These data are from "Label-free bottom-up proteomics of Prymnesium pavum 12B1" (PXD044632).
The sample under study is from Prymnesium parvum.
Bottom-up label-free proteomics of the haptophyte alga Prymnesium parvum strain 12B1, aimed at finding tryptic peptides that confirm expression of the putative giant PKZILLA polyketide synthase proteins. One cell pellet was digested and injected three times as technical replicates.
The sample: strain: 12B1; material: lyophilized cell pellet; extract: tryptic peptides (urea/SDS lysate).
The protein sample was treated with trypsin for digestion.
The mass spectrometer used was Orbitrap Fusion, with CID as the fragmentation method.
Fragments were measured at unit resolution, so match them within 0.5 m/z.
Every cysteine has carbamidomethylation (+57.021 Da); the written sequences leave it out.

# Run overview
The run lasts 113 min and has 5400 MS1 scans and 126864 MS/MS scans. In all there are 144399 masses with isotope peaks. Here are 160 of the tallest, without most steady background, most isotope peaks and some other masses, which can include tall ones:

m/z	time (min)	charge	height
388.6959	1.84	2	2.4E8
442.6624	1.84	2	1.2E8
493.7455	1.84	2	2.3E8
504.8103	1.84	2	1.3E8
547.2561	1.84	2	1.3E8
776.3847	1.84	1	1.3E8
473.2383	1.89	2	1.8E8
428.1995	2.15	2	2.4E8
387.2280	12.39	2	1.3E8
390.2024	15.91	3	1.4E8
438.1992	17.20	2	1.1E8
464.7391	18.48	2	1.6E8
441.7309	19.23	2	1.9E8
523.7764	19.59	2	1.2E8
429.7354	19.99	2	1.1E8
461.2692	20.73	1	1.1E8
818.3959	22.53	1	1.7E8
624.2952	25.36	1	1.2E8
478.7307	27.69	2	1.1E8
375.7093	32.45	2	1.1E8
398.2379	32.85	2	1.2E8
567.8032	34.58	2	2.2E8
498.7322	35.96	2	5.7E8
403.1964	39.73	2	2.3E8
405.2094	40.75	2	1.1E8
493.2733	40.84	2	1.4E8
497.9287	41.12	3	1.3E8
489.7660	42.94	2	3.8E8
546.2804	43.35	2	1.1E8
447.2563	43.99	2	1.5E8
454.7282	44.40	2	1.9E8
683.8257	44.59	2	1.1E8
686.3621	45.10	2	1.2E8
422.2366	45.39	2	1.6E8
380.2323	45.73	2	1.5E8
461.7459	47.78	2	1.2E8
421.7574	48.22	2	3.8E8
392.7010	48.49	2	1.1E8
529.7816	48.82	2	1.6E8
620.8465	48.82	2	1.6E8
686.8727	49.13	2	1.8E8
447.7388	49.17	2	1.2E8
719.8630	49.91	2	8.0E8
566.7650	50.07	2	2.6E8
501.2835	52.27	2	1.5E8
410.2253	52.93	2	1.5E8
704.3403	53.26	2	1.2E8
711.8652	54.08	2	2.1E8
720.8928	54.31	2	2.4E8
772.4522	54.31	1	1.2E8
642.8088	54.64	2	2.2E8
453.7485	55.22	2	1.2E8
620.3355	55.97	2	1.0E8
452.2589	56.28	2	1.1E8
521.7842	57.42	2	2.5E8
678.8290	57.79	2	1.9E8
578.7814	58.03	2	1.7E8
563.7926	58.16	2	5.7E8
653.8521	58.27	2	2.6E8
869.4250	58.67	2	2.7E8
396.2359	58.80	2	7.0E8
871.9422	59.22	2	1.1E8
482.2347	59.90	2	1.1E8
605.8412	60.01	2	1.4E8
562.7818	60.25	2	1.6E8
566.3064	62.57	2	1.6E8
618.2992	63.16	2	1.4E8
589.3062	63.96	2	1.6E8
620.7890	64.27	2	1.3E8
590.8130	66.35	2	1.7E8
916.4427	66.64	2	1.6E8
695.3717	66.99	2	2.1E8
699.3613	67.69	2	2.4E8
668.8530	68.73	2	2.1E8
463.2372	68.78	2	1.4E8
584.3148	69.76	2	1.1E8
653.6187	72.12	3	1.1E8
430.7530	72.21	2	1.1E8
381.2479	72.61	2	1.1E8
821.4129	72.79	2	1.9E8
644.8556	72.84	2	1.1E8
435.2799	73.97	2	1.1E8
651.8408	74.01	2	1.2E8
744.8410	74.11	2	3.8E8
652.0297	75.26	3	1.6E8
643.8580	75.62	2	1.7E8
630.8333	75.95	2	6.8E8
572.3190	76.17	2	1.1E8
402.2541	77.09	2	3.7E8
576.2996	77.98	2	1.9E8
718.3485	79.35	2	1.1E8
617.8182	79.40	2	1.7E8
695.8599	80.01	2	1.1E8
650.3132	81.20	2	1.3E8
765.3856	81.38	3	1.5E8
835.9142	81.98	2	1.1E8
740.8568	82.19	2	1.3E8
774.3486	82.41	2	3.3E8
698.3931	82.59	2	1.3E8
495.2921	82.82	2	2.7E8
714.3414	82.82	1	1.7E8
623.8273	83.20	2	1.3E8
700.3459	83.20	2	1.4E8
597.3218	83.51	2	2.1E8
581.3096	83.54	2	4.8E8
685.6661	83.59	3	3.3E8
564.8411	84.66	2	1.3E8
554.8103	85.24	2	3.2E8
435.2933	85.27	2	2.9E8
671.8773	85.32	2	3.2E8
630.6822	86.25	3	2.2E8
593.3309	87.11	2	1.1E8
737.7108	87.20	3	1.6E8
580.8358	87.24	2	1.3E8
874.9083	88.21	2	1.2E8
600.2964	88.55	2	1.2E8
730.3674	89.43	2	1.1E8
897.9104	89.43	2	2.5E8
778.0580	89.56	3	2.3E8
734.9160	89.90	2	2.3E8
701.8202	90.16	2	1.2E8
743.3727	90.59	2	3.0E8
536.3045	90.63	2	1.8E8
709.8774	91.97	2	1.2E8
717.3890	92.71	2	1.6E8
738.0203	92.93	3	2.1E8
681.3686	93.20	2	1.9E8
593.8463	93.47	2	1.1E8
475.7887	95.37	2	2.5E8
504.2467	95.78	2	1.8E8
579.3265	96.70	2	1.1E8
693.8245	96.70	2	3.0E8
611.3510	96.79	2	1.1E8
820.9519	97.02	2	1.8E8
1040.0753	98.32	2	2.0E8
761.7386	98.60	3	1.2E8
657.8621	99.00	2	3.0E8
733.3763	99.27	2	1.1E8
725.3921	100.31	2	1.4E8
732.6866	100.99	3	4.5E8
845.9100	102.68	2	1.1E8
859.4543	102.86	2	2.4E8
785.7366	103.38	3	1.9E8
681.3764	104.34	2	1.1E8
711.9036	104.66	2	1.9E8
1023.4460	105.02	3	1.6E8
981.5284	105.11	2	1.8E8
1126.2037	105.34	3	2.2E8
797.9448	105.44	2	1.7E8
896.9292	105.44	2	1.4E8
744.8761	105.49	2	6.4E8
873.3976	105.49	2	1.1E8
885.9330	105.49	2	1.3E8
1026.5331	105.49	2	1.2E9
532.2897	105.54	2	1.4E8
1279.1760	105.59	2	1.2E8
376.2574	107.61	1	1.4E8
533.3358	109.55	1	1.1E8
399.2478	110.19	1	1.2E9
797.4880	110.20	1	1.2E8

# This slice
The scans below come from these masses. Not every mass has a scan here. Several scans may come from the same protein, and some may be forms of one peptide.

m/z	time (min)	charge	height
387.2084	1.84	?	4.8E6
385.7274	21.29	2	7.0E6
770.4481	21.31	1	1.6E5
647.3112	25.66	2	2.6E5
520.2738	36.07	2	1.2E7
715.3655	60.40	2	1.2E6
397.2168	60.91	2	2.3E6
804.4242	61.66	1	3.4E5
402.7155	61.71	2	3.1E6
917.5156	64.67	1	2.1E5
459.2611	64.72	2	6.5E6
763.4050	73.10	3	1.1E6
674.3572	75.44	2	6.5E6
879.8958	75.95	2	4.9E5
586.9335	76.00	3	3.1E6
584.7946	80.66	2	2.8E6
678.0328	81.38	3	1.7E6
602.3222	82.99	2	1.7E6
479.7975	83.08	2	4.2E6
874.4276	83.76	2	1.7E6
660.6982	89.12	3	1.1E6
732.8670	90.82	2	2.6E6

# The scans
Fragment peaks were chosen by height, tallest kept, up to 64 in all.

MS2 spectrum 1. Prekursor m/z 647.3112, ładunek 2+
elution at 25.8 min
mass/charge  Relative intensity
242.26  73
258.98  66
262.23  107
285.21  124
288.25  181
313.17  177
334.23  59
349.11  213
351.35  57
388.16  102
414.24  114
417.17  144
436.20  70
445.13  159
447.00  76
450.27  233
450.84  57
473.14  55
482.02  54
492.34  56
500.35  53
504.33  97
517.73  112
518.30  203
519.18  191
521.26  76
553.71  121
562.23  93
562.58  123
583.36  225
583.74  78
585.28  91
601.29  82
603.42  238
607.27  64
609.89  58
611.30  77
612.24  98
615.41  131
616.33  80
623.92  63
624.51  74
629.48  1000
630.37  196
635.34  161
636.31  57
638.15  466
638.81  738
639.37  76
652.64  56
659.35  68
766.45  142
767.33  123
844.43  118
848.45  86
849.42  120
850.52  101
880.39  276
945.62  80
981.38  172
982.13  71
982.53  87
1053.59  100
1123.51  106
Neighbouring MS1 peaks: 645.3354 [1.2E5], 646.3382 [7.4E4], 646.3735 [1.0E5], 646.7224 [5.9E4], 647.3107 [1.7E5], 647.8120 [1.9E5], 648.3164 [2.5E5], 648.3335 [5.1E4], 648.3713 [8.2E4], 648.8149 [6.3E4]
Top hit: AVAATNMNATSSR, 99%
Peak labels: 262.23: y2 | 349.11: y3 | 450.27: y4 | 521.26: y5 | 635.34: y6 | 766.45: y7 | 880.39: y8 | 981.38: y9 | 1123.51: y11 | 562.23: y11²⁺ | 242.26: b3 | 313.17: b4 | 414.24: b5 | 659.35: b7 | 844.43: b9 | 504.33: y5-NH3 | 285.21: a4 | 500.35: a6 | 638.15: p-H2O²⁺ | 636.31: y6 M+1

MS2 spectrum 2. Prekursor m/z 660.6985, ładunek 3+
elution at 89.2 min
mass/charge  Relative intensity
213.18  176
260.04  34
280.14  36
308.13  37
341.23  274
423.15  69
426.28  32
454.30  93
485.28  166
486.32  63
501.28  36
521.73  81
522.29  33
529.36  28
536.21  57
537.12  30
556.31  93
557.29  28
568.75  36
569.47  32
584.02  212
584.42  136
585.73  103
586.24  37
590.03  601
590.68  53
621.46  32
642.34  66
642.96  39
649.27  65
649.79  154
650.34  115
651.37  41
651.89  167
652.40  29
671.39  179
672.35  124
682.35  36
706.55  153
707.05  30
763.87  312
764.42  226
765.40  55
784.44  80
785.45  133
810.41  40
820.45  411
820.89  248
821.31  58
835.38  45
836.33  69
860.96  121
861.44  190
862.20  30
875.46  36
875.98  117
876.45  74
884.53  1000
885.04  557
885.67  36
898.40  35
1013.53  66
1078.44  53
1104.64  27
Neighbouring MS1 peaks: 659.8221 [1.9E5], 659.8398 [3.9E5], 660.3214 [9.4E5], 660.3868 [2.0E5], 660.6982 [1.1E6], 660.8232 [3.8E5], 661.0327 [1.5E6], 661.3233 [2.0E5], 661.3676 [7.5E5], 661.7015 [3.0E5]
Top hit: LVQIDLQQWQVKPEGAK, 99%
Peak labels: 501.28: y5 | 521.73: y9²⁺ | 585.73: y10²⁺ | 649.79: y11²⁺ | 706.55: y12²⁺ | 763.87: y13²⁺ | 820.45: y14²⁺ | 884.53: y15²⁺ | 590.03: y15³⁺ | 213.18: b2 | 341.23: b3 | 454.30: b4 | 569.47: b5 | 682.35: b6 | 810.41: b7

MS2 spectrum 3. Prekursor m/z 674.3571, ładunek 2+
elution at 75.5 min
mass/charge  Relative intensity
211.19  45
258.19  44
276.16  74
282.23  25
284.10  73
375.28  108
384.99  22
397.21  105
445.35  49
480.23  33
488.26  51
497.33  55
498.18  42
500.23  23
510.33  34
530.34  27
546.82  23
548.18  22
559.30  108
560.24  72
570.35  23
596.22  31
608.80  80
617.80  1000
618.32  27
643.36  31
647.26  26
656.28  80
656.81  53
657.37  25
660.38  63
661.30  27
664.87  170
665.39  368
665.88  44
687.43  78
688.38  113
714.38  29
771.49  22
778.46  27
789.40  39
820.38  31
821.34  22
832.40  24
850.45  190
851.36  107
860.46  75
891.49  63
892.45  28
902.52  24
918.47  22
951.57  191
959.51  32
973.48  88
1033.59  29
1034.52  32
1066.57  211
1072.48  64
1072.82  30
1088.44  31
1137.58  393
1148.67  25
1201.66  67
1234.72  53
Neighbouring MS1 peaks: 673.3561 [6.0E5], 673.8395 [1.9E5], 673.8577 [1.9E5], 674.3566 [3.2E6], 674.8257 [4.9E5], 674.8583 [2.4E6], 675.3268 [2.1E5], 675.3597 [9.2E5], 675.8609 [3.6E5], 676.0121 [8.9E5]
Top hit: LPADTYQALVEK, 99%
Peak labels: 276.16: y2 | 375.28: y3 | 488.26: y4 | 559.30: y5 | 687.43: y6 | 850.45: y7 | 951.57: y8 | 1066.57: y9 | 1137.58: y10 | 1234.72: y11 | 617.80: y11²⁺ | 211.19: b2 | 282.23: b3 | 397.21: b4 | 661.30: b6 | 789.40: b7 | 860.46: b8 | 973.48: b9 | 1072.48: b10 | 1201.66: b11 | 258.19: y2-H2O | 608.80: y11-H2O²⁺ | 480.23: b5-H2O | 643.36: b6-H2O | 665.39: p-H2O²⁺ | 851.36: y7 M+1

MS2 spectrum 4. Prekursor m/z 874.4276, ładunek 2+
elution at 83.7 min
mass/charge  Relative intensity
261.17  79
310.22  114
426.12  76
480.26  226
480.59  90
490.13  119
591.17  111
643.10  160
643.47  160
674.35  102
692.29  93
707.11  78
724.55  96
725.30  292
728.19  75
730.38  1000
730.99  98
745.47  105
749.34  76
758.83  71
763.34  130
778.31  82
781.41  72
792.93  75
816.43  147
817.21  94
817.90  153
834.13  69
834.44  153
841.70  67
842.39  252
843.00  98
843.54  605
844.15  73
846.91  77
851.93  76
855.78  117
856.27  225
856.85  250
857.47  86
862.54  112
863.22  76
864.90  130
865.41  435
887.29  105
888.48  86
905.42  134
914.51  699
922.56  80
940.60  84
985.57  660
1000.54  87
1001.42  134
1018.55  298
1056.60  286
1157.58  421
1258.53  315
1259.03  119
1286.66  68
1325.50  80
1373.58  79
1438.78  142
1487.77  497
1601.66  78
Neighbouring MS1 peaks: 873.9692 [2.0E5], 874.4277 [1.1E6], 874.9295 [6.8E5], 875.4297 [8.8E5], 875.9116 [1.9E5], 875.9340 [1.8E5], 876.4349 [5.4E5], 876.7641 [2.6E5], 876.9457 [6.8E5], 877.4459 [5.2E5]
Top hit: LM[Oxidation]NDTTAAALSYGIYK, 99%
Peak labels: 310.22: y2 | 480.26: y4 | 643.47: y5 | 730.38: y6 | 843.54: y7 | 914.51: y8 | 985.57: y9 | 1056.60: y10 | 1157.58: y11 | 1258.53: y12 | 1373.58: y13 | 1487.77: y14 | 817.90: y15²⁺ | 261.17: b2 | 490.13: b4 | 591.17: b5 | 692.29: b6 | 763.34: b7 | 834.44: b8 | 905.42: b9 | 1018.55: b10 | 1325.50: b13 | 1438.78: b14 | 1601.66: b15 | 674.35: b6-H2O | 745.47: b7-H2O | 816.43: b8-H2O | 1000.54: b10-H2O | 1001.42: b10-NH3 | 865.41: p-H2O²⁺

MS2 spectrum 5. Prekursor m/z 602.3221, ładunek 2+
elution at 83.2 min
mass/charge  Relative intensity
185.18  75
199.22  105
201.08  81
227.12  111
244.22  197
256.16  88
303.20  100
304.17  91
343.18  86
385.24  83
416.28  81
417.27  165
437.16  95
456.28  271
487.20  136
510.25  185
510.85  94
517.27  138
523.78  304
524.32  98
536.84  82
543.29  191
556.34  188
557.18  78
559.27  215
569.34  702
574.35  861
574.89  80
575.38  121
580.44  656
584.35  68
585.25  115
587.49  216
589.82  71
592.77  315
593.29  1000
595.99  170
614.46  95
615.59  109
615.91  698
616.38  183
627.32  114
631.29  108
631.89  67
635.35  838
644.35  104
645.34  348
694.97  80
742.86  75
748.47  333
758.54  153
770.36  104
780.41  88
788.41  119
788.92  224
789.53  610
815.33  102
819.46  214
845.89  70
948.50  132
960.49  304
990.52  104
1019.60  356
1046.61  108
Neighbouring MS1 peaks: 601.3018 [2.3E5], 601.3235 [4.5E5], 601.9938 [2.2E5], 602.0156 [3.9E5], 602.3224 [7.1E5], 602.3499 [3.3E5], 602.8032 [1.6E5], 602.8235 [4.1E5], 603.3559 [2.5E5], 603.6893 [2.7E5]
Top hit: AIAEALPYMPK, 99%
Peak labels: 244.22: y2 | 635.35: y5 | 748.47: y6 | 819.46: y7 | 948.50: y8 | 1019.60: y9 | 510.25: y9²⁺ | 185.18: b2 | 256.16: b3 | 385.24: b4 | 456.28: b5 | 569.34: b6 | 960.49: b9 | 227.12: y2-NH3 | 593.29: p-H2O²⁺

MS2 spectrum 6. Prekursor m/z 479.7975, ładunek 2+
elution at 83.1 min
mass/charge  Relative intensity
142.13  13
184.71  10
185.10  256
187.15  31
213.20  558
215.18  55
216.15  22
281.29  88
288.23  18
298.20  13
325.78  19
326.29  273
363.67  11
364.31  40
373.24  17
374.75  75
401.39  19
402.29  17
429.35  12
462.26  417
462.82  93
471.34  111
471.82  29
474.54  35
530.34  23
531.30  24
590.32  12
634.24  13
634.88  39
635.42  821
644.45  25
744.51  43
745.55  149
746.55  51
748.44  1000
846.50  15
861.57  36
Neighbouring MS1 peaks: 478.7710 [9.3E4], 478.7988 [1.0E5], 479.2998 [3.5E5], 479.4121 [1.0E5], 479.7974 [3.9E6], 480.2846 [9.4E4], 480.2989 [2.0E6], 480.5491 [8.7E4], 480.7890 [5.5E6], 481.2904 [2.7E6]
Top hit: ITTLELLR, 90%
Peak labels: 744.51: y6 | 215.18: b2 | 429.35: b4 | 187.15: a2

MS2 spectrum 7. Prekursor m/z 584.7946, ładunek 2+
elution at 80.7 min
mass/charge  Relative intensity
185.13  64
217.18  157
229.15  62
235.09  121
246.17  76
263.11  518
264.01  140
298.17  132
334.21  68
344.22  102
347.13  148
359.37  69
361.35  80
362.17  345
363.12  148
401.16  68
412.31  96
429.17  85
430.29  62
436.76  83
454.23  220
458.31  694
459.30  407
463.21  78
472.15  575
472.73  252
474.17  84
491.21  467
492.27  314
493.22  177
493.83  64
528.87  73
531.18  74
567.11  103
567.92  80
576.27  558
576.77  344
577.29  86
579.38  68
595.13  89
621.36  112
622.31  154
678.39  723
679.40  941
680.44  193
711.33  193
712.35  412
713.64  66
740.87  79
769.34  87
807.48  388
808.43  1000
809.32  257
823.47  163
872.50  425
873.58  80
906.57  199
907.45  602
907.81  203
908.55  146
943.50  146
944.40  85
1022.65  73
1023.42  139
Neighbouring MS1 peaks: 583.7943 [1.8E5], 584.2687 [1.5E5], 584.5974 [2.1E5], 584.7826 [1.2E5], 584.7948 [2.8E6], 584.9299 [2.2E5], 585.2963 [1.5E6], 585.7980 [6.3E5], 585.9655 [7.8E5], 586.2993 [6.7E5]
Top hit: FDVEGYPTLK, 99%
Peak labels: 361.35: y3 | 458.31: y4 | 621.36: y5 | 678.39: y6 | 807.48: y7 | 906.57: y8 | 263.11: b2 | 362.17: b3 | 491.21: b4 | 711.33: b6 | 808.43: b7 | 1022.65: b9 | 531.18: b5-NH3 | 235.09: a2 | 334.21: a3 | 463.21: a4 | 344.22: b3-H2O or y3-NH3 | 576.27: p-H2O²⁺ | 576.77: p-NH3²⁺ | 809.32: b7 M+1

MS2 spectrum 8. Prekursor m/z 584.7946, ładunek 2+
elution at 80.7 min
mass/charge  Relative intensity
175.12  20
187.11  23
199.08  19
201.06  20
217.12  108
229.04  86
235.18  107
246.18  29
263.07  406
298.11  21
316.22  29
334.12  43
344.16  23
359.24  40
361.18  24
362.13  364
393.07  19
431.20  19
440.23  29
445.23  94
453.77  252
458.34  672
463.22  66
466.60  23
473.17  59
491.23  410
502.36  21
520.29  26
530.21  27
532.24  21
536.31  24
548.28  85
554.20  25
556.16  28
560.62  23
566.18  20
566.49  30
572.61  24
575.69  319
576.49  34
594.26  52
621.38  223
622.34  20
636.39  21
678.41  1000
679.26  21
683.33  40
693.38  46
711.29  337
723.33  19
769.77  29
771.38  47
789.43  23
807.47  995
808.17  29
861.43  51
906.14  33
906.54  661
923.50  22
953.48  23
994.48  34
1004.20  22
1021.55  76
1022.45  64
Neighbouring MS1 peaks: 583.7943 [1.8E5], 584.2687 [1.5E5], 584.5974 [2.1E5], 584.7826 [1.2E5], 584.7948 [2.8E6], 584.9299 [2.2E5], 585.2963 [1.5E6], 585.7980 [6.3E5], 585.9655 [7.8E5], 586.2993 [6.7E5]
Same precursor as scan 7 and at about the same time. Shared peaks include scan 7's b4, b6, y3, y4, y5, y6, y7 and y8.
Top hit: FDVEGYPTLK, 99%
Peak labels: 361.18: y3 | 458.34: y4 | 621.38: y5 | 678.41: y6 | 807.47: y7 | 906.54: y8 | 453.77: y8²⁺ | 1021.55: y9 | 263.07: b2 | 362.13: b3 | 491.23: b4 | 548.28: b5 | 711.29: b6 | 440.23: y4-H2O | 789.43: y7-H2O | 473.17: b4-H2O | 530.21: b5-H2O | 693.38: b6-H2O | 235.18: a2 | 334.12: a3 | 463.22: a4 | 520.29: a5 | 683.33: a6 | 994.48: a9 | 445.23: y8-H2O²⁺ or y8-NH3²⁺ | 575.69: p-H2O²⁺ | 622.34: y5 M+1 | 679.26: y6 M+1

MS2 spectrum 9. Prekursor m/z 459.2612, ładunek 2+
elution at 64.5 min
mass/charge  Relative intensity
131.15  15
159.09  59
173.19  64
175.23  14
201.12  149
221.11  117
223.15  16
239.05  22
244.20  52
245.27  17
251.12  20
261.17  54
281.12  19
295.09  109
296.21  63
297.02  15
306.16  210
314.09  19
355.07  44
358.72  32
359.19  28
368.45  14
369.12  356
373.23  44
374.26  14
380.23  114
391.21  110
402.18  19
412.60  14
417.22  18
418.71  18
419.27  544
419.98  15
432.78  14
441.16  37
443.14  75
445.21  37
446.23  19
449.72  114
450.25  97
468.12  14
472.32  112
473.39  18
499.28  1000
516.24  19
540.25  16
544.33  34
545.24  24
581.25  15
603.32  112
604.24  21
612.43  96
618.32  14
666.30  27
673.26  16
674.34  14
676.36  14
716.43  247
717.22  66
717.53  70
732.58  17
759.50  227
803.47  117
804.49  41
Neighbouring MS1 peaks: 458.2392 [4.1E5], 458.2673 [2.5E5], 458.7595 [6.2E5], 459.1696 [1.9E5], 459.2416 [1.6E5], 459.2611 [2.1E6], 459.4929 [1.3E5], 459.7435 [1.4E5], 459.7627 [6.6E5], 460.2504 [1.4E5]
Top hit: ISLMVEPK with an M+1 precursor, 99%
Peak labels: 244.20: y2 | 373.23: y3 | 472.32: y4 | 603.32: y5 | 716.43: y6 | 358.72: y6²⁺ | 803.47: y7 | 201.12: b2 | 445.21: b4 | 544.33: b5 | 173.19: a2 | 449.72: p-H2O²⁺ | 374.26: y3 M+1 | 473.39: y4 M+1 | 604.24: y5 M+1 | 804.49: y7 M+1

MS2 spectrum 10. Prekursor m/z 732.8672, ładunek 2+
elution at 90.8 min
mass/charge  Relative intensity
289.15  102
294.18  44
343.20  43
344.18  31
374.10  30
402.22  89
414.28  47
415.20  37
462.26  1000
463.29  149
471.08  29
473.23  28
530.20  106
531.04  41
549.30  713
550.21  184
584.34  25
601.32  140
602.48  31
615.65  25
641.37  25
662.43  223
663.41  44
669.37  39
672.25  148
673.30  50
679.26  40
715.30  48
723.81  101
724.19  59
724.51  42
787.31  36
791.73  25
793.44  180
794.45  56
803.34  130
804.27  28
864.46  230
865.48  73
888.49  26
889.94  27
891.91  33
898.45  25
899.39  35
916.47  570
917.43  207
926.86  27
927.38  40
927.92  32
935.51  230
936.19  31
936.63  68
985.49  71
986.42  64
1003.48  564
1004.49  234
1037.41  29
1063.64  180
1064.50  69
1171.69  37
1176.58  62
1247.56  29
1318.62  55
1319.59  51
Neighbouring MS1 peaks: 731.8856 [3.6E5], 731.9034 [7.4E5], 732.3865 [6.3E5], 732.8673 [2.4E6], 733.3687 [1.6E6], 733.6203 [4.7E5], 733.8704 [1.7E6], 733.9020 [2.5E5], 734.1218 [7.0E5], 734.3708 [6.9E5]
Top hit: GCALQAAMLSPAFK, 99%
Peak labels: 294.18: y2 | 462.26: y4 | 549.30: y5 | 662.43: y6 | 793.44: y7 | 864.46: y8 | 935.51: y9 | 1063.64: y10 | 1176.58: y11 | 289.15: b3 | 402.22: b4 | 530.20: b5 | 601.32: b6 | 672.25: b7 | 803.34: b8 | 916.47: b9 | 1003.48: b10 | 1171.69: b12 | 1318.62: b13 | 584.34: b6-NH3 | 898.45: b9-H2O | 899.39: b9-NH3 | 985.49: b10-H2O | 374.10: a4 | 888.49: a9 | 723.81: p-H2O²⁺ | 463.29: y4 M+1 | 531.04: b5 M+1 | 550.21: y5 M+1 | 602.48: b6 M+1 | 663.41: y6 M+1 | 673.30: b7 M+1 | 794.45: y7 M+1 | 804.27: b8 M+1 | 865.48: y8 M+1 | 917.43: b9 M+1 | 1004.49: b10 M+1 | 1064.50: y10 M+1 | 1319.59: b13 M+1

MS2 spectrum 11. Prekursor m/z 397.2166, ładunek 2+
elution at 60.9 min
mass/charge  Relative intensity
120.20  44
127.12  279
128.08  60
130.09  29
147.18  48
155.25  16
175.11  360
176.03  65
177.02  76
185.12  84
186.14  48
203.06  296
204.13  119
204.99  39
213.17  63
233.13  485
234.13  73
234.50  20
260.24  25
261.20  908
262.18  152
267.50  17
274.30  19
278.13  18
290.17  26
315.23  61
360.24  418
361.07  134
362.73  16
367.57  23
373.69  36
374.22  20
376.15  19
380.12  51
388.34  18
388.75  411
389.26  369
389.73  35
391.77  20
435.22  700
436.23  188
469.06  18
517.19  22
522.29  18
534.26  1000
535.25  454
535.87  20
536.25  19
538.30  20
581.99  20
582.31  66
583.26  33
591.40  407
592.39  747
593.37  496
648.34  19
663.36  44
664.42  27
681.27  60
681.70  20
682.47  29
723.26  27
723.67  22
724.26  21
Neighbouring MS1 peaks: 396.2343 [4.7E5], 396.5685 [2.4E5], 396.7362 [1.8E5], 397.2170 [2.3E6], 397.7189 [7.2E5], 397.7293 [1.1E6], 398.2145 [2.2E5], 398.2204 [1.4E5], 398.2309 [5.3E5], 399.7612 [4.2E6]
Top hit: AMSMLLK, 98%
Peak labels: 147.18: y1 | 260.24: y2 | 591.40: y5 | 203.06: b2 | 290.17: b3 | 534.26: b5 | 130.09: y1-NH3 | 185.12: b2-H2O | 175.11: a2 | 535.25: b5 M+1

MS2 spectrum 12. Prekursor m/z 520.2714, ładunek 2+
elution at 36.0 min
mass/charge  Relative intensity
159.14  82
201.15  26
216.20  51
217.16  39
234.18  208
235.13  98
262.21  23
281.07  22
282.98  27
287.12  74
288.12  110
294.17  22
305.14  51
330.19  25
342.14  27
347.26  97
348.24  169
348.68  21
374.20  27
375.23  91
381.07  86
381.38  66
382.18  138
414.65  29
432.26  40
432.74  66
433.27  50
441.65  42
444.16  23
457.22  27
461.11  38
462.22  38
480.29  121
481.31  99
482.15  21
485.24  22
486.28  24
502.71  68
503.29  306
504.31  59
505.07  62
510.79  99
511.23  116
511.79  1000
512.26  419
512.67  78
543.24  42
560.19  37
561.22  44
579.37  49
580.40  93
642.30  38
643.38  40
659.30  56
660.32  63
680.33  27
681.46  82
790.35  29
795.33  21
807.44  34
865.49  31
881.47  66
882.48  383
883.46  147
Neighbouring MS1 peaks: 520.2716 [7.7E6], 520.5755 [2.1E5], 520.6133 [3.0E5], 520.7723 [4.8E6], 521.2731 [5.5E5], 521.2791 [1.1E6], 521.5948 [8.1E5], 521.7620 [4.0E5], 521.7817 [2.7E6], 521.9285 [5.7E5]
Top hit: SASNTVVFSK, 99%
Peak labels: 234.18: y2 | 381.38: y3 | 480.29: y4 | 579.37: y5 | 680.33: y6 | 881.47: y8 | 159.14: b2 | 659.30: b7 | 216.20: y2-H2O | 342.14: b4-H2O | 444.16: b5-NH3 | 543.24: b6-NH3 | 642.30: b7-NH3 | 433.27: a5 | 865.49: a9 | 511.23: p-H2O²⁺ | 512.26: p-NH3²⁺

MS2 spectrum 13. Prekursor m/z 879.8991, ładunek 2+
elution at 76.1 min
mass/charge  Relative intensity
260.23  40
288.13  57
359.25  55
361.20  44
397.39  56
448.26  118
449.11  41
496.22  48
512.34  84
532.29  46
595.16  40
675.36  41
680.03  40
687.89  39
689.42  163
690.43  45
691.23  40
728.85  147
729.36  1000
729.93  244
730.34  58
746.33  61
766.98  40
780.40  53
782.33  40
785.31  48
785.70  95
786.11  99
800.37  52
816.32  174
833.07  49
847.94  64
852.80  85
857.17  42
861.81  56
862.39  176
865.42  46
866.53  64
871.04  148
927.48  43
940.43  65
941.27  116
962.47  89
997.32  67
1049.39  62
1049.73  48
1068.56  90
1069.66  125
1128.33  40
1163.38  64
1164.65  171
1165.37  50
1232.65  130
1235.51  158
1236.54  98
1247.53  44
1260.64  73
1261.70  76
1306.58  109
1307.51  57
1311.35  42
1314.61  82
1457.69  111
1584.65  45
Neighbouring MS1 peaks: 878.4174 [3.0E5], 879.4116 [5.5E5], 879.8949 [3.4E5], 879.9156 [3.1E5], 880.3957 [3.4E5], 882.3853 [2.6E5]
Top hit: FSAFAADSSEAYDHIK, 99%
Peak labels: 260.23: y2 | 397.39: y3 | 512.34: y4 | 675.36: y5 | 746.33: y6 | 962.47: y8 | 1049.39: y9 | 1164.65: y10 | 1235.51: y11 | 1306.58: y12 | 595.16: b6 | 1247.53: b12 | 729.36: y6-NH3 | 288.13: b3-H2O | 866.53: b9-H2O | 496.22: a5 | 1584.65: a15 | 871.04: p-H2O²⁺ | 1236.54: y11 M+1 | 1307.51: y12 M+1

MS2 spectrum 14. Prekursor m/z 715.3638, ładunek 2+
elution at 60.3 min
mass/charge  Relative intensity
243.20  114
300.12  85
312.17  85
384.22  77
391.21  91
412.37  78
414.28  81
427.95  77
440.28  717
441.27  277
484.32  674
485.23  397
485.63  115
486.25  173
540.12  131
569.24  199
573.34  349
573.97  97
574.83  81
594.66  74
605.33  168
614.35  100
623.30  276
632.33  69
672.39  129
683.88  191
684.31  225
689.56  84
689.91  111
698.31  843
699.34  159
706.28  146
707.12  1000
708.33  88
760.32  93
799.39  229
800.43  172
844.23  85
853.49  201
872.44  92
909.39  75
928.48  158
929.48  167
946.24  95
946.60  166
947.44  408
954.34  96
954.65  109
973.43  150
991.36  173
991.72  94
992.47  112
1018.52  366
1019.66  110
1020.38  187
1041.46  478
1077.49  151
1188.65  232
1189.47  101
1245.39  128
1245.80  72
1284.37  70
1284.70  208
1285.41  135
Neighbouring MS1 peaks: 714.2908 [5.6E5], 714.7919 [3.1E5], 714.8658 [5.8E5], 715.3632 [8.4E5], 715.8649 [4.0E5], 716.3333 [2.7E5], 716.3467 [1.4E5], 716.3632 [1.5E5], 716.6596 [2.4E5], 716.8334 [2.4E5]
Top hit: LEGLAM[Oxidation]TEEPPVK, 99%
Peak labels: 440.28: y4 | 569.24: y5 | 698.31: y6 | 799.39: y7 | 946.60: y8 | 594.66: y11²⁺ | 243.20: b2 | 300.12: b3 | 484.32: b5 | 928.48: y8-H2O | 929.48: y8-NH3 | 706.28: p-H2O²⁺ | 441.27: y4 M+1 | 699.34: y6 M+1

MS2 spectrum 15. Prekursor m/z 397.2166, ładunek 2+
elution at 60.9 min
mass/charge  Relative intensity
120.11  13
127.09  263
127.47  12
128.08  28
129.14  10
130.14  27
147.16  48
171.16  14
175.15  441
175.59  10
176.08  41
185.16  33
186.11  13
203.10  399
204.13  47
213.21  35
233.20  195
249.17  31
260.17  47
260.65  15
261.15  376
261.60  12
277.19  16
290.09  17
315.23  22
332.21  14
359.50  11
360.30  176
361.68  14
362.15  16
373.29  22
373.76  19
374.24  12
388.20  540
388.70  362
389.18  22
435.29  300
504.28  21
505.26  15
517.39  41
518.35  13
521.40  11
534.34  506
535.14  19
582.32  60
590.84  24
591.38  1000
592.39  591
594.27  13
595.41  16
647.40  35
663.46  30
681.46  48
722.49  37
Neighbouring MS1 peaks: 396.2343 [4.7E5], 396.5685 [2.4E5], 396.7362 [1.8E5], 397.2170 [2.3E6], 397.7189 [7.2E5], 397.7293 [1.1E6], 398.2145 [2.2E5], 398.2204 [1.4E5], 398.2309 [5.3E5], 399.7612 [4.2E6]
The same precursor as scan 11 and at about the same time. Shared peaks include scan 11's b2, b5, y1, y2 and y5.
Top hit: AMSMLLK, 99%
Peak labels: 147.16: y1 | 260.17: y2 | 373.29: y3 | 504.28: y4 | 591.38: y5 | 722.49: y6 | 203.10: b2 | 534.34: b5 | 647.40: b6 | 130.14: y1-NH3 | 185.16: b2-H2O | 175.15: a2 | 388.20: p-H2O²⁺ | 535.14: b5 M+1

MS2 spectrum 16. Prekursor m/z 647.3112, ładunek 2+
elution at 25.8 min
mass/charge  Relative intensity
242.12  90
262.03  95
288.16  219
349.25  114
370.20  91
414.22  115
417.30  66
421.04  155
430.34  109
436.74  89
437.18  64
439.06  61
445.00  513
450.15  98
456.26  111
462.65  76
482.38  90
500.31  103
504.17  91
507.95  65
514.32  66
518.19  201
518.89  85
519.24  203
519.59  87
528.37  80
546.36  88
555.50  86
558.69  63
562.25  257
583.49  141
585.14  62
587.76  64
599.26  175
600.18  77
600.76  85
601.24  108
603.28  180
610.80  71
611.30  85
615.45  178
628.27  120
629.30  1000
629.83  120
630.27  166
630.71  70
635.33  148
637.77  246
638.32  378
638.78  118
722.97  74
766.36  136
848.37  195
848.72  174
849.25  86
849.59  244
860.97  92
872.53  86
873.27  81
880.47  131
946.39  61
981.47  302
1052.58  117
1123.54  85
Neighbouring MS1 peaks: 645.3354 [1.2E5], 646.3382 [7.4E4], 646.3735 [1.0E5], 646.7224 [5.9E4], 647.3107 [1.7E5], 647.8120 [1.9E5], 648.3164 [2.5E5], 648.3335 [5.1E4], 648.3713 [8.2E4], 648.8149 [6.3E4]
The same precursor as scan 1 and at about the same time. The peaks in common include scan 1's y3, y4, y6, y7, y8, y9, y11 and y11²⁺.
Top hit: AVAATNMNATSSR, 99%
Peak labels: 262.03: y2 | 349.25: y3 | 450.15: y4 | 635.33: y6 | 766.36: y7 | 880.47: y8 | 981.47: y9 | 1052.58: y10 | 1123.54: y11 | 562.25: y11²⁺ | 242.12: b3 | 414.22: b5 | 528.37: b6 | 500.31: a6 | 638.32: p-H2O²⁺

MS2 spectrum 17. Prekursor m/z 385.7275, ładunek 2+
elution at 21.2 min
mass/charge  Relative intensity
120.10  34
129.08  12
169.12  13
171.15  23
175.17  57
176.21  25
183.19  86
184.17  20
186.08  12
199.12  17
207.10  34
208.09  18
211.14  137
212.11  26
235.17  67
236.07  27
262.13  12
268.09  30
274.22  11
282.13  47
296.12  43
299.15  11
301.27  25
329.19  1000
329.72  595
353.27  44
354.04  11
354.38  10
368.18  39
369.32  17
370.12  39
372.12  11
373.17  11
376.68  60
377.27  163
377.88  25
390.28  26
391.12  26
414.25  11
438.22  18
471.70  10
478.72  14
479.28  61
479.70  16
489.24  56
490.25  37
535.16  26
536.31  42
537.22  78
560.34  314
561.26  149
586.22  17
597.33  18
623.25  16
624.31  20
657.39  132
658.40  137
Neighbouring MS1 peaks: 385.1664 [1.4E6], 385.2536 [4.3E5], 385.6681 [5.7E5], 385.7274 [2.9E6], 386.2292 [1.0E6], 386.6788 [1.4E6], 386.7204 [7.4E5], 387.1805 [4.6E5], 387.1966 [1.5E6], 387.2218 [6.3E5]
Top hit: IPAVQSR, 99%
Peak labels: 175.17: y1 | 390.28: y3 | 489.24: y4 | 560.34: y5 | 657.39: y6 | 329.19: y6²⁺ | 211.14: b2 | 282.13: b3 | 183.19: a2 | 353.27: a4 | 561.26: y5 M+1

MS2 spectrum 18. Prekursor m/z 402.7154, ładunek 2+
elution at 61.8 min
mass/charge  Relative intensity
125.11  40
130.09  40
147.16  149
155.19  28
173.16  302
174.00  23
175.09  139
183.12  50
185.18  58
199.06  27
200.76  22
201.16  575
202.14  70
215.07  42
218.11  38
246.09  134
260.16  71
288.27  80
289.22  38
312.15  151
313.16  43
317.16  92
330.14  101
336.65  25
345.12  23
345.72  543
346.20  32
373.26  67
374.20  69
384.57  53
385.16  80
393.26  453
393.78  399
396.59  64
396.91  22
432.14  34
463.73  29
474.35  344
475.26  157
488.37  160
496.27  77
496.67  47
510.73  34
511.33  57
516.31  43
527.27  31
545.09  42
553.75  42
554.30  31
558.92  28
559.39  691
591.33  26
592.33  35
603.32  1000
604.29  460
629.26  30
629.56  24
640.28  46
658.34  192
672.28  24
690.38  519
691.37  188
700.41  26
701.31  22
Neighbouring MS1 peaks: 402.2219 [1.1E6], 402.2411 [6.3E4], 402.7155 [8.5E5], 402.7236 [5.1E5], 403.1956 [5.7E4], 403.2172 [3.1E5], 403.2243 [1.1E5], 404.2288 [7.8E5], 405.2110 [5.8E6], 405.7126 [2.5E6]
Top hit: GGMADLIK, 99%
Peak labels: 147.16: y1 | 260.16: y2 | 373.26: y3 | 488.37: y4 | 559.39: y5 | 690.38: y6 | 345.72: y6²⁺ | 246.09: b3 | 317.16: b4 | 432.14: b5 | 658.34: b7 | 130.09: y1-NH3 | 527.27: b6-H2O | 640.28: b7-H2O | 218.11: a3 | 393.26: p-H2O²⁺ | 691.37: y6 M+1

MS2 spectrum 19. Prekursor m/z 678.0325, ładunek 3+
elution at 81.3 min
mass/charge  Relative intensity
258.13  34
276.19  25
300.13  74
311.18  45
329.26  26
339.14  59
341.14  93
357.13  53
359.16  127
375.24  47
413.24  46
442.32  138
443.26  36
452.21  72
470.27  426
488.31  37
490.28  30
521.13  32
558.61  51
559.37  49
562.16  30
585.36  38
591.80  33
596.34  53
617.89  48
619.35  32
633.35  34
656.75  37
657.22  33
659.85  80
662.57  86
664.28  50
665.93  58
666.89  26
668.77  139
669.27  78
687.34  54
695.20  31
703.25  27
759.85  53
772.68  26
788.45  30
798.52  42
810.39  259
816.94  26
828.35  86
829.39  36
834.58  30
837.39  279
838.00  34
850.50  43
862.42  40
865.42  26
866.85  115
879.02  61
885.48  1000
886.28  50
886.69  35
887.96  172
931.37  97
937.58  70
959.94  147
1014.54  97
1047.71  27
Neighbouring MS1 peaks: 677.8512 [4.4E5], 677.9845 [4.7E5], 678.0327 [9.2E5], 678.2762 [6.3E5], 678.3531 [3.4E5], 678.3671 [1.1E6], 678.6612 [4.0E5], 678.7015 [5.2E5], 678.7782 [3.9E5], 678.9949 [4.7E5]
Compared with scan 3, this peptide measures about 684.38 Da heavier. The peaks in common include that scan's y2, y3, y4, y6, y7 and y11²⁺.
Top hit: SAVTPTKLPADTYQALVEK, 99%
Peak labels: 276.19: y2 | 375.24: y3 | 488.31: y4 | 687.34: y6 | 850.50: y7 | 617.89: y11²⁺ | 837.39: y15²⁺ | 887.96: y16²⁺ | 937.58: y17²⁺ | 359.16: b4 | 798.52: b8 | 470.27: y4-H2O | 341.14: b4-H2O

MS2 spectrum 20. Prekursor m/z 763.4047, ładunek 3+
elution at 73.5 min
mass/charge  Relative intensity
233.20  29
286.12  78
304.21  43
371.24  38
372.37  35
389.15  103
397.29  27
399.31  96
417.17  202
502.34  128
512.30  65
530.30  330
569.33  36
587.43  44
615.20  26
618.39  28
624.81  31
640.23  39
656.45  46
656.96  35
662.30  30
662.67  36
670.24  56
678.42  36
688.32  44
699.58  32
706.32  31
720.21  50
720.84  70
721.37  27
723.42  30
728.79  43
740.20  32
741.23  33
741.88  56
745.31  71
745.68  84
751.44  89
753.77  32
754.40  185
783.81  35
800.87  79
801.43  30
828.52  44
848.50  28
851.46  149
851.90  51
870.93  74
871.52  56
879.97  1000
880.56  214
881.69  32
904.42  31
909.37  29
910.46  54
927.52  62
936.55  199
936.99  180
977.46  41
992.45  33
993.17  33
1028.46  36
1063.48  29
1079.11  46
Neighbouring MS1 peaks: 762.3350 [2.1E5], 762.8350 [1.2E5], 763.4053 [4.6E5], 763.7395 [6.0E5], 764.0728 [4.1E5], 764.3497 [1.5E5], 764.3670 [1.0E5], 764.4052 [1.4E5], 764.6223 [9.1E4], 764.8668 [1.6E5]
Top hit: MTALIGTCEPIVNQPKPPPPK, 90%
Peak labels: 851.46: y15²⁺ | 879.97: y16²⁺ | 936.55: y17²⁺ | 993.17: y18²⁺ | 1079.11: y20²⁺ | 233.20: b2 | 304.21: b3 | 417.17: b4 | 530.30: b5 | 587.43: b6 | 688.32: b7 | 848.50: b8 | 977.46: b9 | 286.12: b3-H2O | 399.31: b4-H2O | 512.30: b5-H2O | 569.33: b6-H2O | 389.15: a4

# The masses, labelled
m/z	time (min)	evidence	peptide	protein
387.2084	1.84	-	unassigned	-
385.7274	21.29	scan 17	IPAVQSR	Heat shock protein 70 (A0AB34IAS9)
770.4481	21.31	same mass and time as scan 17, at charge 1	IPAVQSR	Heat shock protein 70 (A0AB34IAS9)
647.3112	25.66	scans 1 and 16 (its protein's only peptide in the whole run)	AVAATNMNATSSR	Kinesin motor domain-containing protein (A0AB34J8L9) (rests on one peptide)
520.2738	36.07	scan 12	SASNTVVFSK	Heat shock protein 70 (A0AB34IAS9)
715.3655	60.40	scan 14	LEGLAM[Oxidation]TEEPPVK	Heat shock protein 70 (A0AB34IAS9)
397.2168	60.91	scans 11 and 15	AMSMLLK	Heat shock protein 70 (A0AB34IAS9)
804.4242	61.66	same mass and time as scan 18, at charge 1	GGMADLIK	Formate nitrite transporter (A0AB34KA63)
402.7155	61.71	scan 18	GGMADLIK	Formate nitrite transporter (A0AB34KA63)
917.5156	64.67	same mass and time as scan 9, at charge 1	ISLMVEPK with an M+1 precursor	Heat shock protein 70 (A0AB34IAS9)
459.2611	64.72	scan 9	ISLMVEPK with an M+1 precursor	Heat shock protein 70 (A0AB34IAS9)
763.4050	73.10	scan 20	MTALIGTCEPIVNQPKPPPPK	Heat shock protein 70 (A0AB34IAS9)
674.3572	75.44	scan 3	LPADTYQALVEK	Formate nitrite transporter (A0AB34KA63)
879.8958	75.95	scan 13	FSAFAADSSEAYDHIK	Heat shock protein 70 (A0AB34IAS9)
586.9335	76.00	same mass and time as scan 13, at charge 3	FSAFAADSSEAYDHIK	Heat shock protein 70 (A0AB34IAS9)
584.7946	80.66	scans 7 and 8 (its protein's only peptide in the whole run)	FDVEGYPTLK	Thioredoxin domain-containing protein (A0AB34IMZ6) (rests on one peptide)
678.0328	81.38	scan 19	SAVTPTKLPADTYQALVEK	Formate nitrite transporter (A0AB34KA63)
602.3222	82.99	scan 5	AIAEALPYMPK	Distal membrane arm assembly complex 2-like protein (A0AB34K2G3)
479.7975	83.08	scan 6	ITTLELLR	Formate nitrite transporter (A0AB34KA63)
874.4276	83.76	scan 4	LM[Oxidation]NDTTAAALSYGIYK	Heat shock protein 70 (A0AB34IAS9)
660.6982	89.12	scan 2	LVQIDLQQWQVKPEGAK	Distal membrane arm assembly complex 2-like protein (A0AB34K2G3)
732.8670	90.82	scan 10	GCALQAAMLSPAFK	Heat shock protein 70 (A0AB34IAS9)

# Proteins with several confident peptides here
- Scans 2 and 5: 2 peptides of Distal membrane arm assembly complex 2-like protein (AB1Y20_015969, A0AB34K2G3). These scans cover residues 98-125 of its 255 residues.
- Scans 3, 6, 18 and 19: 4 peptides of Formate nitrite transporter (AB1Y20_001132, A0AB34KA63). These scans cover residues 37-55, 139-146 and 174-181 of its 296 residues.
- Scans 4, 9, 10, 11, 12, 13, 14, 15, 17 and 20: 9 peptides of Heat shock protein 70 (AB1Y20_014530, A0AB34IAS9). These scans cover residues 118-124, 171-186, 349-355, 377-390, 432-441, 599-606, 730-745, 770-782 and 790-810 of its 851 residues.